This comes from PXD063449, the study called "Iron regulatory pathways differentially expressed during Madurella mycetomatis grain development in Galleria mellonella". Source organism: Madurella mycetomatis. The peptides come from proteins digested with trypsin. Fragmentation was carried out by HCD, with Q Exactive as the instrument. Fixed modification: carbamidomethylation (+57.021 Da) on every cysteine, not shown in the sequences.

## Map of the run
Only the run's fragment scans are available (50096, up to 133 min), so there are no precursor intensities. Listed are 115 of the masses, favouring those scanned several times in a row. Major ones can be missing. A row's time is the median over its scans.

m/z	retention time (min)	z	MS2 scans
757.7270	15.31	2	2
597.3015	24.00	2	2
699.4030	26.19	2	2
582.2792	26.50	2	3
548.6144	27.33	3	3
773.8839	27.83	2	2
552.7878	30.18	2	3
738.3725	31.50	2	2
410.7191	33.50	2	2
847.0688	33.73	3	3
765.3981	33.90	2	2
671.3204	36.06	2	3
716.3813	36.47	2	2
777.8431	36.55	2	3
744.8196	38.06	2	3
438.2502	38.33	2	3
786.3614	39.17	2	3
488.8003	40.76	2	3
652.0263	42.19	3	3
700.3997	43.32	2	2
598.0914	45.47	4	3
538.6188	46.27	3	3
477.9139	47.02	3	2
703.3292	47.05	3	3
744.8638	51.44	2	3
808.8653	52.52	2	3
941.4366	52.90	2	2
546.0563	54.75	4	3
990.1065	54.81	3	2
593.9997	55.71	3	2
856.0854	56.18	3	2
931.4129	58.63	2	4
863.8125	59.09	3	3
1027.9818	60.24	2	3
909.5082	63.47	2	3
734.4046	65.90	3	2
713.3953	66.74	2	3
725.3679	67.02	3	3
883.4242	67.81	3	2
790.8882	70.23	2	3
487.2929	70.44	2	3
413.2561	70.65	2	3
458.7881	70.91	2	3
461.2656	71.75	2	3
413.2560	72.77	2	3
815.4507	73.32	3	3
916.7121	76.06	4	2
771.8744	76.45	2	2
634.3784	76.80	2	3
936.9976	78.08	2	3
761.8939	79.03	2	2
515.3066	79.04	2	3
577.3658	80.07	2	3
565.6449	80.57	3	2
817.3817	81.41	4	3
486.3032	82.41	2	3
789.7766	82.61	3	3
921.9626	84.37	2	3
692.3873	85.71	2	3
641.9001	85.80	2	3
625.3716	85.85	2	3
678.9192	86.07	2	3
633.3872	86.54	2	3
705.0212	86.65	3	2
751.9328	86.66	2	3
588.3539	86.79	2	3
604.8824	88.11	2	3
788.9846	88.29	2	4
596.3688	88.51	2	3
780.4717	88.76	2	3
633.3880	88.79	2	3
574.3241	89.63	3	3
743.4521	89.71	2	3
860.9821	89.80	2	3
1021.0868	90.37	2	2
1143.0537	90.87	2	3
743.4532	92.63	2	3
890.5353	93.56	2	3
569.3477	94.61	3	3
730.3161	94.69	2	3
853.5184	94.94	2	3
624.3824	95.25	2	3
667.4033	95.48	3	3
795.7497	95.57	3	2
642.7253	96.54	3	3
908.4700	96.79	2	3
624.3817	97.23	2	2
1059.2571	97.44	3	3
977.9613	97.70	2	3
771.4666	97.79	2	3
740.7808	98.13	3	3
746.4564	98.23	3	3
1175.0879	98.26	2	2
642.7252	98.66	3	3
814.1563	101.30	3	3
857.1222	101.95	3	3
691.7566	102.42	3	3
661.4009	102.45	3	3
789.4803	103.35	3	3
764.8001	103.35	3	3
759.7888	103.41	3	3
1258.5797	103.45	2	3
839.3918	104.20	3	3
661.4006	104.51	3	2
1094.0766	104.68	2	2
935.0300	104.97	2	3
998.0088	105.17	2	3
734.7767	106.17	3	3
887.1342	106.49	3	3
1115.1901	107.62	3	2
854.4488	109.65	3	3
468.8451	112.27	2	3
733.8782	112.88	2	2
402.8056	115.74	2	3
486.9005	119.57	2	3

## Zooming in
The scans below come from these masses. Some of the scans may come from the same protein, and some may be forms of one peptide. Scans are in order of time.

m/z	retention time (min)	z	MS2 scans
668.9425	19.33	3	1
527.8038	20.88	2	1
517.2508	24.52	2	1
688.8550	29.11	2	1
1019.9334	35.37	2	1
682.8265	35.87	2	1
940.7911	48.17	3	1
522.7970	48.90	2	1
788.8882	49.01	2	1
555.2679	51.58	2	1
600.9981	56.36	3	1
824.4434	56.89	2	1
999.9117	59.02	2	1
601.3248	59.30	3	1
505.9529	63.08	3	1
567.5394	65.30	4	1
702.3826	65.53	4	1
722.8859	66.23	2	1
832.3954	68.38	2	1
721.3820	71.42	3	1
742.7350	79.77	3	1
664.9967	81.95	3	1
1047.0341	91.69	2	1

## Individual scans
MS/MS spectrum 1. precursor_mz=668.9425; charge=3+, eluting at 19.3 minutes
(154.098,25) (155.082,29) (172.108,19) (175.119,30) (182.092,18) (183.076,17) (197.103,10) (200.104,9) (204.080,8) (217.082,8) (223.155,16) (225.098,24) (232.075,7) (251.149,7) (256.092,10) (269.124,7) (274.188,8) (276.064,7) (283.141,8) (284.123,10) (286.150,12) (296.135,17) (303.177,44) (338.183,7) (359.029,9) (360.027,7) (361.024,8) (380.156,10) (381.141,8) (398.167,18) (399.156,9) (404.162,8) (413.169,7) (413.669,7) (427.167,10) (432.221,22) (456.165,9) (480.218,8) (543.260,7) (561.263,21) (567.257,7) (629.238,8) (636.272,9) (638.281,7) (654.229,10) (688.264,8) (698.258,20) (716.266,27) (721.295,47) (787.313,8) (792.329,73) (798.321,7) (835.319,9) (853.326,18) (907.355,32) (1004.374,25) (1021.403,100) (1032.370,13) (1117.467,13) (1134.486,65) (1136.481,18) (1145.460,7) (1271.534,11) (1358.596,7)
Best match: QATDCASHINDACEEQR
Certainty: confident, 99%
Could also be: none in contention
Peak identities: a2 (172.11), y1 (175.12), b2-H2O (182.09), b2-NH3 (183.08), int SH-CO (197.10), b2 (200.10), int CA-CO (204.08), int TD (217.08), int HI-CO (223.16), int SH (225.10), int CA (232.08), int HI (251.15), int DC (276.06), b3-H2O (283.14), b3-NH3 (284.12), y2-NH3 (286.15), int ASH (296.14), y2 (303.18), int SHI (338.18), b4-H2O (398.17), b4-NH3 (399.16), b8-H2O²⁺ (427.17), y3 (432.22), int CASH (456.17), int HIND (480.22), y4-H2O (543.26), y4 (561.26), b6-H2O (629.24), y10²⁺ (636.27), b7-H2O (716.27), y5 (721.30), b14²⁺ (787.31), y6 (792.33), b8-H2O (853.33), y7 (907.36), y8-NH3 (1004.37), y8 (1021.40), y9-NH3 (1117.47), y9 (1134.49), y10 (1271.53), y11 (1358.60)

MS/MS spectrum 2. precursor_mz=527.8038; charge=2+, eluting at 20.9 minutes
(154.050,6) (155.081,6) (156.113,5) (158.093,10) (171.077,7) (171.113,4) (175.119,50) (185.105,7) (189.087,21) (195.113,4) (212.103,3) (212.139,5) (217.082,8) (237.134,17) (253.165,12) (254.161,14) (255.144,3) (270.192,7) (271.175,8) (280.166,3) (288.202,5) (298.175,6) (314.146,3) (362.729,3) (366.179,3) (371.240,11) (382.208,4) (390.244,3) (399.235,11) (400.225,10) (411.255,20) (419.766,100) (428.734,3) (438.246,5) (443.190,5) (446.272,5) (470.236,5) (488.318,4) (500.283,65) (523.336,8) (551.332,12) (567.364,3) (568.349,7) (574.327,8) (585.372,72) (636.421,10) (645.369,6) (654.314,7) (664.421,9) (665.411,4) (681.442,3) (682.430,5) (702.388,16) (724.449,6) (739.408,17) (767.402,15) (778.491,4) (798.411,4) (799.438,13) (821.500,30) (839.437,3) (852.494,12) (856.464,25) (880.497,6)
Best match: SEPRPSIIR
Certainty: confident, 99%
Could also be: none in contention
Peak identities: y1-NH3 (158.09), y1 (175.12), a2 (189.09), b2 (217.08), int PR (254.16), y2-H2O (270.19), y2-NH3 (271.18), int PSI-H2O (280.17), y2 (288.20), int PSI (298.18), y6-NH3²⁺ (362.73), y6²⁺ (371.24), y7-NH3²⁺ (411.26), y7²⁺ (419.77), int PRPS (438.25), b4 (470.24), y4 (488.32), int PRPSI (551.33), y5-H2O (567.36), y5-NH3 (568.35), y5 (585.37), b6 (654.31), y6-NH3 (724.45), a7 (739.41), b7 (767.40), y7-NH3 (821.50), a8 (852.49), b8 (880.50)

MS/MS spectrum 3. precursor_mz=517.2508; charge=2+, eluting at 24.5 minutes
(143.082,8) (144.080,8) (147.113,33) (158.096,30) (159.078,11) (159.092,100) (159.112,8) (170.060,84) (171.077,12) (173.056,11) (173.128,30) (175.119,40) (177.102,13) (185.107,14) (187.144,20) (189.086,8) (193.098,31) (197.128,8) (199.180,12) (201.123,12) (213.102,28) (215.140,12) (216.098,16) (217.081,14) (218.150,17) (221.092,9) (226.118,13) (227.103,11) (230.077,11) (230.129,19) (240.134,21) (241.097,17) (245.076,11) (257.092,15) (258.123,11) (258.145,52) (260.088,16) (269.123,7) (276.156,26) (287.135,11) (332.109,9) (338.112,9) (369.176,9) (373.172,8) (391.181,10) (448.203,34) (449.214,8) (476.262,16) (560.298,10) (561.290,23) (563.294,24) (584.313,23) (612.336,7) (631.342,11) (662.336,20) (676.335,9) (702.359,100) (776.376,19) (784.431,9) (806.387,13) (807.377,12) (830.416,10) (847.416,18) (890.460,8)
Best match: WANTLGDEK
Certainty: confident, 99%
Could also be: none in contention
Peak identities: y1 (147.11), imm(W) (159.09), a2 (230.13), b2 (258.12), y2-H2O (258.15), int ANT-H2O (269.12), y2 (276.16), int ANT (287.14), y3-H2O (373.17), y3 (391.18), y4 (448.20), y5 (561.29), y6 (662.34), y7 (776.38), y8 (847.42)

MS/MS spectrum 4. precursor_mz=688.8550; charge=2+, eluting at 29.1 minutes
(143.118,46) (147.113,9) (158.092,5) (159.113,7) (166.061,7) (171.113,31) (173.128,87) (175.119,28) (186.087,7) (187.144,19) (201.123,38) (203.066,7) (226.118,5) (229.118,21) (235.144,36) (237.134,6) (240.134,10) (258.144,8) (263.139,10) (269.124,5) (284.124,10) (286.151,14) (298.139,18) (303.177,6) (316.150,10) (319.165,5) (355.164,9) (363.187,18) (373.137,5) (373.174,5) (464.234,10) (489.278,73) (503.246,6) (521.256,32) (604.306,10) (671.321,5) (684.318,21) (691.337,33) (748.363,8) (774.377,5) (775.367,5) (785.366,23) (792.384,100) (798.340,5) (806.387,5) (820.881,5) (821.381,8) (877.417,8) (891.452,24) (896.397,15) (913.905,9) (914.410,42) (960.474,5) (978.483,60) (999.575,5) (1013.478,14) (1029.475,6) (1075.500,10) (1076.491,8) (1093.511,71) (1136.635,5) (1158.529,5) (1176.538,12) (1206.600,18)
Best match: AVIDSVTSDSVQR
Certainty: confident, 99%
Could also be: none in contention
Peak identities: a2 (143.12), y1-NH3 (158.09), b2 (171.11), int VT-CO (173.13), y1 (175.12), int VT (201.12), int DS (203.07), int ID (229.12), y2-NH3 (286.15), int IDS-H2O (298.14), y2 (303.18), int IDS (316.15), y4 (489.28), y5 (604.31), y6 (691.34), y7-H2O (774.38), y7 (792.38), y8 (891.45), y9-H2O (960.47), y9 (978.48), y10-H2O (1075.50), y10-NH3 (1076.49), y10 (1093.51), y11 (1206.60)

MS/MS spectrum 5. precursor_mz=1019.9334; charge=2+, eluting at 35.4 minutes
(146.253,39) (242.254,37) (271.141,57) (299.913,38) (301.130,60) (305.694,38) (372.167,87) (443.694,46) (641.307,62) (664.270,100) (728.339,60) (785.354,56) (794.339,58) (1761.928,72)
Best match: YAHYELNQESDGDDIQAA
Certainty: possible, 60%
Could also be: something unlisted (possible, 40%)
Peak identities: y3-H2O (271.14), b3 (372.17), b5 (664.27)

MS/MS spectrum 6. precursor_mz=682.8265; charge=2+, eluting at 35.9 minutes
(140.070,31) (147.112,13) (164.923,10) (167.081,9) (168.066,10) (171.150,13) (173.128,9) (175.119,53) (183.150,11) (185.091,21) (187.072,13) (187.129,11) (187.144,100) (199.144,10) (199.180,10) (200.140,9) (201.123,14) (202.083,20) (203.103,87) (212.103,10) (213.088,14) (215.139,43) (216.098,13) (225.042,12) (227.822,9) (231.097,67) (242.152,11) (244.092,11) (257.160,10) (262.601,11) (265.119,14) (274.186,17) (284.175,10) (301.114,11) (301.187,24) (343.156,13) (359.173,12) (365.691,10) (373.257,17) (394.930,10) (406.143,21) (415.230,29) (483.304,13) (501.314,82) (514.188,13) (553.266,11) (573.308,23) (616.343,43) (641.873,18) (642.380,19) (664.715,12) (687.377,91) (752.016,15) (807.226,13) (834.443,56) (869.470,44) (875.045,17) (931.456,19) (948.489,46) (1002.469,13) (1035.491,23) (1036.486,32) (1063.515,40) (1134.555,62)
Best match: TEADNFADQVVR
Certainty: confident, 99%
Could also be: none in contention
Peak identities: int VV-CO (171.15), y1 (175.12), int AD (187.07), int VV (199.14), a2 (203.10), b2-H2O (213.09), int DQ-CO (216.10), b2 (231.10), int DQ (244.09), y2-NH3 (257.16), y2 (274.19), int ADN (301.11), y3 (373.26), y4-H2O (483.30), y4 (501.31), y5 (616.34), y6 (687.38), y7 (834.44), y8-NH3 (931.46), y8 (948.49), y9 (1063.52), y10 (1134.56)

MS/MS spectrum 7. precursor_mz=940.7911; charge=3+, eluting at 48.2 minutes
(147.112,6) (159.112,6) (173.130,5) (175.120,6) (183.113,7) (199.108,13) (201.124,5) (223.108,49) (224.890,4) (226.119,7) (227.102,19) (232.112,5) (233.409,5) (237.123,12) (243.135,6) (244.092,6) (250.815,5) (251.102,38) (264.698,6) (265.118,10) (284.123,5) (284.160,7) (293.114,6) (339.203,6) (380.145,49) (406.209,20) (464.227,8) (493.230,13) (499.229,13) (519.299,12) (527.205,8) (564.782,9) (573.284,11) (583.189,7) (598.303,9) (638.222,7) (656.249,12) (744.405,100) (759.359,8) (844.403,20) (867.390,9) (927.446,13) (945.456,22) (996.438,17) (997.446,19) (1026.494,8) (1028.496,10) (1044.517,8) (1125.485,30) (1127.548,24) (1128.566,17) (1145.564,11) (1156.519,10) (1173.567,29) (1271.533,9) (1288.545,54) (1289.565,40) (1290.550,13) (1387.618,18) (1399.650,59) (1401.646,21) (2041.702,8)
Best match: VSVKDGEETVTYIPEGNEEPGALCVK
Certainty: probable, 90%
Could also be: none in contention
Peak identities: y1 (147.11), a2 (159.11), int PGA (226.12), int PEG (284.12), int PGAL (339.20), y3 (406.21), b9-H2O²⁺ (464.23), int PGALC (499.23), y4 (519.30), int PEGNE (527.21), b11²⁺ (573.28), int PGALCV (598.30), int PEGNEE (656.25), y7 (744.41), b8 (844.40), b9-H2O (927.45), b9 (945.46), b10 (1044.52), b11-H2O (1127.55), b11 (1145.56), y11-NH3 (1156.52), y13 (1399.65)

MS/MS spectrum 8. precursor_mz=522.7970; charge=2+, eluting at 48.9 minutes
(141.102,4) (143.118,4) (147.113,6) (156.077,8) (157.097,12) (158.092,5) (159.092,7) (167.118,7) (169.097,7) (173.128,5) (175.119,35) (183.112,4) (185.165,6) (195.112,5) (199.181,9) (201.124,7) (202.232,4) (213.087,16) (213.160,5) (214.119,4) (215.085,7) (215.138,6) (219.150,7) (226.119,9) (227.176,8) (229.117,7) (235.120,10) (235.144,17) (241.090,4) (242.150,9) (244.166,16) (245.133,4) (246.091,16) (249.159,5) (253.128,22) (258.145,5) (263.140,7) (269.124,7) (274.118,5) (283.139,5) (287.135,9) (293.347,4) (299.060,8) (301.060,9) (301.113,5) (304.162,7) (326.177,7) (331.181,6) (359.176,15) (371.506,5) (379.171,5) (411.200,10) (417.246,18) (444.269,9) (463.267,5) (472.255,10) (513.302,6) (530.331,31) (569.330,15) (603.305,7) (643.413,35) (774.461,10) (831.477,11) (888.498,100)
Best match: GVGGMLLIER
Certainty: confident, 99%
Could also be: none in contention
Peak identities: b2 (157.10), y1-NH3 (158.09), y1 (175.12), int LL-CO (199.18), b3 (214.12), int LL (227.18), int ML (245.13), int GGM (246.09), b4-H2O (253.13), y2-NH3 (287.14), y2 (304.16), int GGML (359.18), y3 (417.25), y4-NH3 (513.30), y4 (530.33), y5 (643.41), y6 (774.46), y7 (831.48), y8 (888.50)

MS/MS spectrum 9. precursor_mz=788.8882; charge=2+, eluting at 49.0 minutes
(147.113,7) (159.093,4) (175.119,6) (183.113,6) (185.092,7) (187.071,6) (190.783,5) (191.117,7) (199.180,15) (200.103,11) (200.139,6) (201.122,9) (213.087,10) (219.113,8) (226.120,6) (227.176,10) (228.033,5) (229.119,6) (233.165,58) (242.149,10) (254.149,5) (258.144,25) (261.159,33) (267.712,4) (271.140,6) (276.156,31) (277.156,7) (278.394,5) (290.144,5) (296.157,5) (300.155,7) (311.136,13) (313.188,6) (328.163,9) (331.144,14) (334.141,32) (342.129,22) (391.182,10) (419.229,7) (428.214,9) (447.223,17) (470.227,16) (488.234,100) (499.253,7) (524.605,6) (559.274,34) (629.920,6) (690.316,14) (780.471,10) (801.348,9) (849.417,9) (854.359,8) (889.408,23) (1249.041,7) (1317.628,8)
Best match: IFADLQAQMAPDEK
Certainty: confident, 99%
Could also be: none in contention
Peak identities: y1 (147.11), int PD-CO (185.09), int AD (187.07), int FA-CO (191.12), int QA (200.10), int DL-CO (201.12), int PD (213.09), int FA (219.11), int DL (229.12), a2 (233.17), int LQ (242.15), y2-H2O (258.14), b2 (261.16), y2 (276.16), int ADL (300.16), int LQA (313.19), int QAQ (328.16), int AQM (331.14), int FAD (334.14), int PDE (342.13), y3 (391.18), a4 (419.23), int ADLQ (428.21), b4 (447.22), y4-H2O (470.23), y4 (488.23), y5 (559.27), y6 (690.32), y7-NH3 (801.35), y8 (889.41)

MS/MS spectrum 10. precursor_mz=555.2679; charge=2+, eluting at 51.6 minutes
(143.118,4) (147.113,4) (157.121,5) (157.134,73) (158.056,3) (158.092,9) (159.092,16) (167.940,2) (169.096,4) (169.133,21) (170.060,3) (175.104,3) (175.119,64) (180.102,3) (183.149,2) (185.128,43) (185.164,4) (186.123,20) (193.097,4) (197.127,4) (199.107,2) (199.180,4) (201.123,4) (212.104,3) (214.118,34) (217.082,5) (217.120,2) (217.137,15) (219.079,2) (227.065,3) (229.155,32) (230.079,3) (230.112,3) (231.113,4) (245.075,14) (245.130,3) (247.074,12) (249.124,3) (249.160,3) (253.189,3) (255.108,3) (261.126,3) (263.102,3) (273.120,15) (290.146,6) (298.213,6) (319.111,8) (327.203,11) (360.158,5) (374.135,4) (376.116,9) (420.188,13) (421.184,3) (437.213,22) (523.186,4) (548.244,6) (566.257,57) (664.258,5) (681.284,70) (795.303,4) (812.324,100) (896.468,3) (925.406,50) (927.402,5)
Best match: ALIMDEFDR
Certainty: confident, 99%
Could also be: none in contention
Peak identities: a2 (157.13), y1-NH3 (158.09), y1 (175.12), b2 (185.13), int DE-CO (217.08), int IM-CO (217.14), int MD-CO (219.08), int DE-H2O (227.07), int DE (245.08), int IM (245.13), int MD (247.07), int FD (263.10), y2-NH3 (273.12), y2 (290.15), b3 (298.21), int IMD (360.16), int MDE (376.12), y3-NH3 (420.19), y3 (437.21), int MDEF (523.19), y4-H2O (548.24), y4 (566.26), y5-NH3 (664.26), y5 (681.28), y6-NH3 (795.30), y6 (812.32), y7 (925.41)

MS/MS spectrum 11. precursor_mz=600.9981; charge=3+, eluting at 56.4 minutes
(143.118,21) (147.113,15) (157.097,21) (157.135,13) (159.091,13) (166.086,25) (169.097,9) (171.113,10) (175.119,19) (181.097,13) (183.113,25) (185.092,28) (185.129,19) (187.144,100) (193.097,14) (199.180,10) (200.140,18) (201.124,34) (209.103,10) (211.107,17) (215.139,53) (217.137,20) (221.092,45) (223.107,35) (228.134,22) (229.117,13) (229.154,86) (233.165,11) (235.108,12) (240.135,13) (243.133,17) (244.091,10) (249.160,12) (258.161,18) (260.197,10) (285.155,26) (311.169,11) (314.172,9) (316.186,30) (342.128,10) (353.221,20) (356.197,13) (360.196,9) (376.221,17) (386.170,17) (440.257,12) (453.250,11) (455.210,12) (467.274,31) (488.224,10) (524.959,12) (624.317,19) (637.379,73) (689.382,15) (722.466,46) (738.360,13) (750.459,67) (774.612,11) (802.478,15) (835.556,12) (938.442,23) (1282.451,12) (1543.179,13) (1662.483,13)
Best match: RVPNLGLIAENGCFLK
Certainty: confident, 99%
Could also be: none in contention
Peak identities: y1 (147.11), y2 (260.20), b4 (467.27), y5 (624.32), b6 (637.38), a7 (722.47), y6 (738.36), b7 (750.46), y8 (938.44)

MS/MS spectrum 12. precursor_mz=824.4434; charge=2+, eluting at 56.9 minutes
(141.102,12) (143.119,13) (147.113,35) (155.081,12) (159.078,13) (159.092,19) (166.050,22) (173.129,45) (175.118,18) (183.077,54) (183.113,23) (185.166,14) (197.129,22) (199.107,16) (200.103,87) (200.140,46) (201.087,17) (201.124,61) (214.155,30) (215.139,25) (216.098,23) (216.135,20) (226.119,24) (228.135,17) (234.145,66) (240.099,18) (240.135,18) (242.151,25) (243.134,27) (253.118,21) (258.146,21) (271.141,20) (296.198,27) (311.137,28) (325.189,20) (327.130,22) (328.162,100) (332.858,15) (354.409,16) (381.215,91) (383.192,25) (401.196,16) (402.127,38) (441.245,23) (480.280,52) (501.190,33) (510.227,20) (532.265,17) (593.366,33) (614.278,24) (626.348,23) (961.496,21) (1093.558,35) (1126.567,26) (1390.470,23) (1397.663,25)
Best match: AQQLIDDNGVIVFSK as its M+1 isotope
Certainty: confident, 99%
Could also be: none in contention
Peak identities: y1 (147.11), b2-NH3 (183.08), b2 (200.10), y2-H2O (216.14), y2 (234.15), int NGV (271.14), b3-NH3 (311.14), b3 (328.16), y3 (381.22), int DDNG (402.13), b4 (441.25), y4 (480.28), y5 (593.37), y9-NH3 (961.50), y10 (1093.56)

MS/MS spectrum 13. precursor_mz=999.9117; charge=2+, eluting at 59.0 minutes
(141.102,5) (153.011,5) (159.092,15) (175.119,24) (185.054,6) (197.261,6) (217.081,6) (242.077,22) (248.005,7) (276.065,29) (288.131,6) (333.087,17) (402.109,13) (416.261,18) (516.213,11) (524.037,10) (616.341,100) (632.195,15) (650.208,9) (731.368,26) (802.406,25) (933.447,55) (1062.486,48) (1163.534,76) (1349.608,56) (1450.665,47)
Best match: DCGSETWTEMADAEQIR
Certainty: confident, 99%
Could also be: none in contention
Peak identities: imm(W) (159.09), y1 (175.12), int SE (217.08), b2 (276.07), int TW (288.13), b3 (333.09), b4-H2O (402.11), y3 (416.26), y5 (616.34), b6-H2O (632.20), b6 (650.21), y6 (731.37), y7 (802.41), y8 (933.45), y9 (1062.49), y10 (1163.53), y11 (1349.61), y12 (1450.67)

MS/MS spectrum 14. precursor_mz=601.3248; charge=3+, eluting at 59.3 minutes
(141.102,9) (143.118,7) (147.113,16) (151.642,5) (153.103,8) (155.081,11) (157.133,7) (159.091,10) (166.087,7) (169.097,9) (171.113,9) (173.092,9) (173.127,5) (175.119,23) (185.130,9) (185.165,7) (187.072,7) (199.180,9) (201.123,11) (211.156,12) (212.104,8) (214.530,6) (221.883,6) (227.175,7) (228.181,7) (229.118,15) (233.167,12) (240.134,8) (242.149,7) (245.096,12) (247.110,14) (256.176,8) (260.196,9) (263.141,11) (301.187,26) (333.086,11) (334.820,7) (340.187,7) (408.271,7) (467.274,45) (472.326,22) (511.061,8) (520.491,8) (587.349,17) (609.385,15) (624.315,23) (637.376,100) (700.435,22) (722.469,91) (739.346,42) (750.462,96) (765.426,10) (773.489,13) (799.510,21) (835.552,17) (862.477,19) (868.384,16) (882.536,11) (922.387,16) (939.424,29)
Against scan 11, this peptide measures about 0.98 Da heavier. Recurring here: scan 11's b4, b6, b7, y1, y2 and y5. Moved by the same mass: that scan's y6 to 739.35, y8 to 939.42.
Best match: RVPNLGLIAEN[Deamidated]GCFLK
Certainty: confident, 99%
Could also be: none in contention
Peak identities: y1 (147.11), a2 (228.18), b2 (256.18), y2 (260.20), int N[Deamidated]GC (333.09), b4 (467.27), a6 (609.39), y5 (624.32), b6 (637.38), a7 (722.47), y6 (739.35), b7 (750.46), y7 (868.38), y8-NH3 (922.39), y8 (939.42)

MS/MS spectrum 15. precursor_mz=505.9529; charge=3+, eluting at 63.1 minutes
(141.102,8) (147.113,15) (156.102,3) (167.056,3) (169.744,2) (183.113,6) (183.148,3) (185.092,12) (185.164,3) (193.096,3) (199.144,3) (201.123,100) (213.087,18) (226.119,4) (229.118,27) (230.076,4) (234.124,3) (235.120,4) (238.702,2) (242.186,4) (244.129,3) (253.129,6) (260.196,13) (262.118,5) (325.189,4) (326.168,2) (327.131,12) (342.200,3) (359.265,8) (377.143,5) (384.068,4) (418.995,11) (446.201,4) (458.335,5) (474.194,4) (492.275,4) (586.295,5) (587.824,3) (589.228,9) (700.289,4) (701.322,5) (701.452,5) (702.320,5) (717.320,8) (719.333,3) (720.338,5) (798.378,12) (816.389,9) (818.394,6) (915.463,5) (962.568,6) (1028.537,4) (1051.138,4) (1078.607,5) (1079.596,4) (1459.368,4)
Best match: unknown

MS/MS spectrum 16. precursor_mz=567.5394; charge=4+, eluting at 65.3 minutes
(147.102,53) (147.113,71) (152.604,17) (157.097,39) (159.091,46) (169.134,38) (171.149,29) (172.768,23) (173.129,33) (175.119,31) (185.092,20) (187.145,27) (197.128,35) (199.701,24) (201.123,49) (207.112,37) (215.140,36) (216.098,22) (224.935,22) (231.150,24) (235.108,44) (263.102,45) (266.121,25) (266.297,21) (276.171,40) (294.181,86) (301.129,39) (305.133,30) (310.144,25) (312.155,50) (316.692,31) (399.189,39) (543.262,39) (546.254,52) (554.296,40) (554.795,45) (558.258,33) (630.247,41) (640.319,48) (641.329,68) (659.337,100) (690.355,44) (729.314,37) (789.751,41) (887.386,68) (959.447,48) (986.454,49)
Best match: SPVDFLMVVGDGREDEKVFK
Certainty: probable, 90%
Could also be: none in contention
Peak identities: y1 (147.11), a2 (157.10), b2 (185.09), y3²⁺ (197.13), y2-H2O (276.17), y2 (294.18), int PVD (312.16), y5-H2O²⁺ (316.69), b4 (399.19), b5 (546.25), y9²⁺ (554.30), y9²⁺+i (554.80), y11²⁺ (640.32), b6-H2O (641.33), b6 (659.34)

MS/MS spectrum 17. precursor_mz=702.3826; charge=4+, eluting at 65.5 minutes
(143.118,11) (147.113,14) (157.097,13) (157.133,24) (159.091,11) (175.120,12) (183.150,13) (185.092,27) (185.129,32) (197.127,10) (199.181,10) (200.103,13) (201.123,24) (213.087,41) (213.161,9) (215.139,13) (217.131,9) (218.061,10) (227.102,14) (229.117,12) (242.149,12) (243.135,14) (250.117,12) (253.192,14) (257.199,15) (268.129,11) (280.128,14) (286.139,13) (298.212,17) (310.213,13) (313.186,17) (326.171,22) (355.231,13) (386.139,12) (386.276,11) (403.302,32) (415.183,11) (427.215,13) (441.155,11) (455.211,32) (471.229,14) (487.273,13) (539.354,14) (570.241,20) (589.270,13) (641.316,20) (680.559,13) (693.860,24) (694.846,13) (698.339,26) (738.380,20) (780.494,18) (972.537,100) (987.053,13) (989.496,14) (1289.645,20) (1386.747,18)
Best match: ALLAQIGLPDLEVSPSTEPEDLDKKK
Certainty: probable, 90%
Could also be: none in contention
Peak identities: y1 (147.11), a2 (157.13), b2 (185.13), y2-H2O (257.20), int PST-H2O (268.13), int PST (286.14), b3 (298.21), int LAQ (313.19), int LPD (326.17), y3-NH3 (386.28), y3 (403.30), int PSTE (415.18), int PDLE (455.21), int PEDLD (570.24), int PDLEVS (641.32), y12²⁺ (693.86), int PEDLDK (698.34), b8 (780.49), y8 (972.54), y11 (1289.65)

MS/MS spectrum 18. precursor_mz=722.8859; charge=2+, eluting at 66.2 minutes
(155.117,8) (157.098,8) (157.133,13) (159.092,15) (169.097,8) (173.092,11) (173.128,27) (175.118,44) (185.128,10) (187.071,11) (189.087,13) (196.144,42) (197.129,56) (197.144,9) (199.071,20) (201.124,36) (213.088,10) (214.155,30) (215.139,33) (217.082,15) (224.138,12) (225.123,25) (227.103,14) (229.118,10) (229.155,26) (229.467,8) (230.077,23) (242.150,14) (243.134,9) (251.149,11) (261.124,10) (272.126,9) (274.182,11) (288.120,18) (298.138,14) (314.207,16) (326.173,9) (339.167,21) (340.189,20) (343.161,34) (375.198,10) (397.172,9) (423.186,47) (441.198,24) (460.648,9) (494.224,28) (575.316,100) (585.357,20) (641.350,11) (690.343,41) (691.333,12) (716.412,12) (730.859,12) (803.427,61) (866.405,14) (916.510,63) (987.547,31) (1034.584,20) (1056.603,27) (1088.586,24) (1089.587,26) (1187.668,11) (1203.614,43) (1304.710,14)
Best match: QLDTALLDSLAER
Certainty: confident, 99%
Could also be: none in contention
Peak identities: y1 (175.12), a2 (214.16), b2-H2O (224.14), b2-NH3 (225.12), b2 (242.15), int DTA (288.12), b3-H2O (339.17), y3 (375.20), b4-NH3 (441.20), y5 (575.32), y6 (690.34), y7 (803.43), y8 (916.51), y9 (987.55), y10 (1088.59), y10+i (1089.59), y11 (1203.61)

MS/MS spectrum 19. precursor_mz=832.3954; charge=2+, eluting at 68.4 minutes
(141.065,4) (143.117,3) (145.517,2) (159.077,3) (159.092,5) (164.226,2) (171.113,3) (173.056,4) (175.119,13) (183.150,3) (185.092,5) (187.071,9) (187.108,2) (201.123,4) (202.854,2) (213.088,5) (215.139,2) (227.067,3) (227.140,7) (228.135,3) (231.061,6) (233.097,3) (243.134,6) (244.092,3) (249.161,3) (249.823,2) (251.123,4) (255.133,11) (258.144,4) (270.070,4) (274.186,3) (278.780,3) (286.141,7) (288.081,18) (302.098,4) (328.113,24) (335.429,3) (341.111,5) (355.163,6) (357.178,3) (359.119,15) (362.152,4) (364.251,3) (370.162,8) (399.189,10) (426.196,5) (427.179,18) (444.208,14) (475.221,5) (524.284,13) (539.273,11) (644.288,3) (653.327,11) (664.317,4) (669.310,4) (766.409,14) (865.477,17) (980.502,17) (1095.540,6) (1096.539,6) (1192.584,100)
Best match: ADDGLPDDVIESYVR
Certainty: confident, 99%
Could also be: none in contention
Peak identities: int GL-CO (143.12), a2 (159.08), int GL (171.11), int DG (173.06), y1 (175.12), int PD-CO (185.09), b2 (187.07), int PD (213.09), int IE-CO (215.14), int DD (231.06), int IE (243.13), y2 (274.19), int DGL (286.14), int DDG (288.08), b3 (302.10), int PDD (328.11), b4-H2O (341.11), b4 (359.12), int PDDV (427.18), y4 (524.28), y5 (653.33), int PDDVIE (669.31), y6 (766.41), y7 (865.48), y8 (980.50), y9 (1095.54), y9+i (1096.54), y10 (1192.58)

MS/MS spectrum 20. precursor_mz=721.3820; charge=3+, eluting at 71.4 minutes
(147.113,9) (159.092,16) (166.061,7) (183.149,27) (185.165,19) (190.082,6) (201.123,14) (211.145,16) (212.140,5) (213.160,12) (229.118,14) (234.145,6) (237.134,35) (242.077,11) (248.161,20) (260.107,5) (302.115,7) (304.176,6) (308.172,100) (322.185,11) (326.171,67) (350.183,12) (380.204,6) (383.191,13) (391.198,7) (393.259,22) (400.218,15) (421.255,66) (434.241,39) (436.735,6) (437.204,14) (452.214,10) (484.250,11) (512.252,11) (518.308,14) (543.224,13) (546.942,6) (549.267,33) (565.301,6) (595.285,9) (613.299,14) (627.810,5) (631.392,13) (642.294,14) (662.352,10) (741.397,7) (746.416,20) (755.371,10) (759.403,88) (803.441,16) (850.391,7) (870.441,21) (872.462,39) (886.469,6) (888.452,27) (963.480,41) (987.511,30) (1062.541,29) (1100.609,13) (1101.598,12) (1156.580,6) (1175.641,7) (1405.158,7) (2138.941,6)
Best match: VHAIPLDGCVLVEPIDWTK
Certainty: confident, 99%
Could also be: none in contention
Peak identities: y1 (147.11), imm(W) (159.09), int IP-CO (183.15), int VL-CO (185.17), int LD-CO (201.12), int IP (211.15), int VL (213.16), int LD (229.12), b2 (237.13), y2 (248.16), int CV (260.11), int DW (302.12), b3 (308.17), int HAI (322.19), int PLD (326.17), y6²⁺ (380.20), int PLDG (383.19), a4 (393.26), b4 (421.26), y3 (434.24), int PIDW (512.25), b5 (518.31), int PLDGC (543.22), y4 (549.27), int PIDWT (613.30), b6 (631.39), int PLDGCV (642.29), y5 (662.35), y6-H2O (741.40), b7 (746.42), y6 (759.40), b8 (803.44), y7-H2O (870.44), y7 (888.45), b9 (963.48), y8 (987.51), b10 (1062.54), y9 (1100.61)

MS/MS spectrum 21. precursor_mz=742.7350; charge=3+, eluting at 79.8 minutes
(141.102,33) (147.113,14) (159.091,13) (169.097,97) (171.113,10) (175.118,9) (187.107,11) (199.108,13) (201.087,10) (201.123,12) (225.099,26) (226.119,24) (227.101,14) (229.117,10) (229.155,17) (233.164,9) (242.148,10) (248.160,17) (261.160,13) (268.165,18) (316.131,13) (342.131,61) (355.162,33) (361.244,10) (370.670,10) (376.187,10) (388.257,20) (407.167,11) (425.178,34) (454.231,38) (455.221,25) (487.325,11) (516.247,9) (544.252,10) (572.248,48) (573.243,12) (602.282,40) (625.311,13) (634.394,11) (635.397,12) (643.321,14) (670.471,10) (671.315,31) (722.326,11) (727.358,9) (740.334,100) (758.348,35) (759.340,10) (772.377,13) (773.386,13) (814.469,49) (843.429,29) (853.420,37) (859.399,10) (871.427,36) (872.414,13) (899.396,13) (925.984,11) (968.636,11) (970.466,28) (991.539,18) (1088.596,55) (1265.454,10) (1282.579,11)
Best match: HSAEFVSIPAVPEDLFVAAVK
Certainty: confident, 99%
Could also be: none in contention
Peak identities: y1 (147.11), b2 (225.10), y2-NH3 (229.16), int VAA (242.15), int PAV (268.17), int PED (342.13), b7-H2O²⁺ (370.67), int EFV (376.19), y4 (388.26), b4-H2O (407.17), b4 (425.18), y5 (487.33), a5 (544.25), b5 (572.25), int PEDLF (602.28), y6 (634.39), a6 (643.32), b6 (671.32), b7-H2O (740.33), b7 (758.35), b8-H2O (853.42), b8 (871.43), y9 (991.54), y10 (1088.60)

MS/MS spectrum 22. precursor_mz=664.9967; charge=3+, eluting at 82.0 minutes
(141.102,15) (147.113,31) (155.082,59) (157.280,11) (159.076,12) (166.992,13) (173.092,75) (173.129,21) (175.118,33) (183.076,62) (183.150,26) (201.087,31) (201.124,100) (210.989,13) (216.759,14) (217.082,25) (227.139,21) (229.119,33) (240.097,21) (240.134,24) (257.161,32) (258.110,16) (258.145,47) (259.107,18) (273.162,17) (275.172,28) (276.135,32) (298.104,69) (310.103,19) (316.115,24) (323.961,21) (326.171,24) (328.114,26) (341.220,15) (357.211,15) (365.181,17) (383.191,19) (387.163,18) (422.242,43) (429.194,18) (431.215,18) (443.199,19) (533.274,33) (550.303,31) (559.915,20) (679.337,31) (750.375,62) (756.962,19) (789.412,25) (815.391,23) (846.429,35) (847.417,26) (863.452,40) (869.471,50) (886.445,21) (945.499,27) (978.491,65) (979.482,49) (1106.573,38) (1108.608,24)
Best match: EADLETDLKDLAEQFQK
Certainty: confident, 99%
Could also be: none in contention
Peak identities: y1 (147.11), a2 (173.09), b2-H2O (183.08), b2 (201.09), int DL-CO (201.12), int TD (217.08), int DL (229.12), int EQ-H2O (240.10), y2-H2O (257.16), int EQ (258.11), y2-NH3 (258.15), y2 (275.17), int QF (276.14), b3-H2O (298.10), b3 (316.12), int DLK (357.21), y3 (422.24), b4 (429.19), y4-NH3 (533.27), y4 (550.30), y5 (679.34), y6 (750.38), y7-NH3 (846.43), y7 (863.45), y8 (978.49), y9 (1106.57)

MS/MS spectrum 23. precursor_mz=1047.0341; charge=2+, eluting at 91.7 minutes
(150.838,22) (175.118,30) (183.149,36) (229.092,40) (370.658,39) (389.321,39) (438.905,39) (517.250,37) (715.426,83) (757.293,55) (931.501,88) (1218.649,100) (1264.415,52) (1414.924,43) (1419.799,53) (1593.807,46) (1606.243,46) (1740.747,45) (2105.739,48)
Best match: TSTPLNNFSSITDLIQWR
Certainty: probable, 90%
Could also be: none in contention
Peak identities: y1 (175.12), y5 (715.43), y7 (931.50), y10 (1218.65), y13 (1593.81)

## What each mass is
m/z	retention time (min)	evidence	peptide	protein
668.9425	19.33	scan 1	QATDCASHINDACEEQR	Branched-chain-amino-acid aminotransferase TOXF (A0A175WEH8)
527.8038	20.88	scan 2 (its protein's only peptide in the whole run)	SEPRPSIIR	Mitochondrial import receptor subunit TOM7 homolog (A0A175W1V0) (rests on one peptide)
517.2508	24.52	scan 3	WANTLGDEK	Branched-chain-amino-acid aminotransferase TOXF (A0A175WEH8)
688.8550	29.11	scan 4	AVIDSVTSDSVQR	Branched-chain-amino-acid aminotransferase TOXF (A0A175WEH8)
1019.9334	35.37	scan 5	YAHYELNQESDGDDIQAA (uncertain)	Glutaredoxin (A0A175W5R2), if the peptide is right
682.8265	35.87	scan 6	TEADNFADQVVR	Sorting nexin-4 (A0A175VVP3)
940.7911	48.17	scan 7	VSVKDGEETVTYIPEGNEEPGALCVK	Branched-chain-amino-acid aminotransferase TOXF (A0A175WEH8)
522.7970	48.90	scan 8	GVGGMLLIER	N-acetylserotonin O-methyltransferase-like protein (A0A175WGK2)
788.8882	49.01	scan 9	IFADLQAQMAPDEK	Branched-chain-amino-acid aminotransferase TOXF (A0A175WEH8)
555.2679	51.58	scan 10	ALIMDEFDR	Branched-chain-amino-acid aminotransferase TOXF (A0A175WEH8)
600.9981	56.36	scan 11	RVPNLGLIAENGCFLK	Branched-chain-amino-acid aminotransferase TOXF (A0A175WEH8)
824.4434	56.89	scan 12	AQQLIDDNGVIVFSK as its M+1 isotope	Glutaredoxin (A0A175W5R2)
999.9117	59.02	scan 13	DCGSETWTEMADAEQIR	Branched-chain-amino-acid aminotransferase TOXF (A0A175WEH8)
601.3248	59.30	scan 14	RVPNLGLIAEN[Deamidated]GCFLK	Branched-chain-amino-acid aminotransferase TOXF (A0A175WEH8)
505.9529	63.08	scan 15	unlabelled	-
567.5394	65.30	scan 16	SPVDFLMVVGDGREDEKVFK	Branched-chain-amino-acid aminotransferase TOXF (A0A175WEH8)
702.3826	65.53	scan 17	ALLAQIGLPDLEVSPSTEPEDLDKKK	N-acetylserotonin O-methyltransferase-like protein (A0A175WGK2)
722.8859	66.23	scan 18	QLDTALLDSLAER	Meiotically up-regulated gene 62 protein (A0A175W029)
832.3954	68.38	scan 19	ADDGLPDDVIESYVR	N-acetylserotonin O-methyltransferase-like protein (A0A175WGK2)
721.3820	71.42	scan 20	VHAIPLDGCVLVEPIDWTK	Branched-chain-amino-acid aminotransferase TOXF (A0A175WEH8)
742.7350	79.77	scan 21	HSAEFVSIPAVPEDLFVAAVK	Branched-chain-amino-acid aminotransferase TOXF (A0A175WEH8)
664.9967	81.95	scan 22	EADLETDLKDLAEQFQK	Sorting nexin-4 (A0A175VVP3)
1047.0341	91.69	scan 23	TSTPLNNFSSITDLIQWR	Meiotically up-regulated gene 62 protein (A0A175W029)

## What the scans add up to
- Scans 1, 3, 4, 7, 9, 10, 11, 13, 14, 16, 20 and 21: 11 peptides of Branched-chain-amino-acid aminotransferase TOXF (MMYC01_201714, A0A175WEH8). These scans cover residues 96-128, 173-208, 215-228, 231-259, 406-426, 486-494, 565-577 and 631-656 of its 705 residues.
- Scans 6 and 22: 2 peptides of Sorting nexin-4 (MMYC01_207746, A0A175VVP3). These scans cover residues 270-286 and 426-437 of its 488 residues.
- Scans 8, 17 and 19: 3 peptides of N-acetylserotonin O-methyltransferase-like protein (MMYC01_200643, A0A175WGK2). These scans cover residues 61-86, 205-219 and 234-243 of its 281 residues.
- Scans 18 and 23: 2 peptides of Meiotically up-regulated gene 62 protein (MMYC01_207850, A0A175W029). These scans cover residues 908-920 and 1029-1046 of its 1881 residues.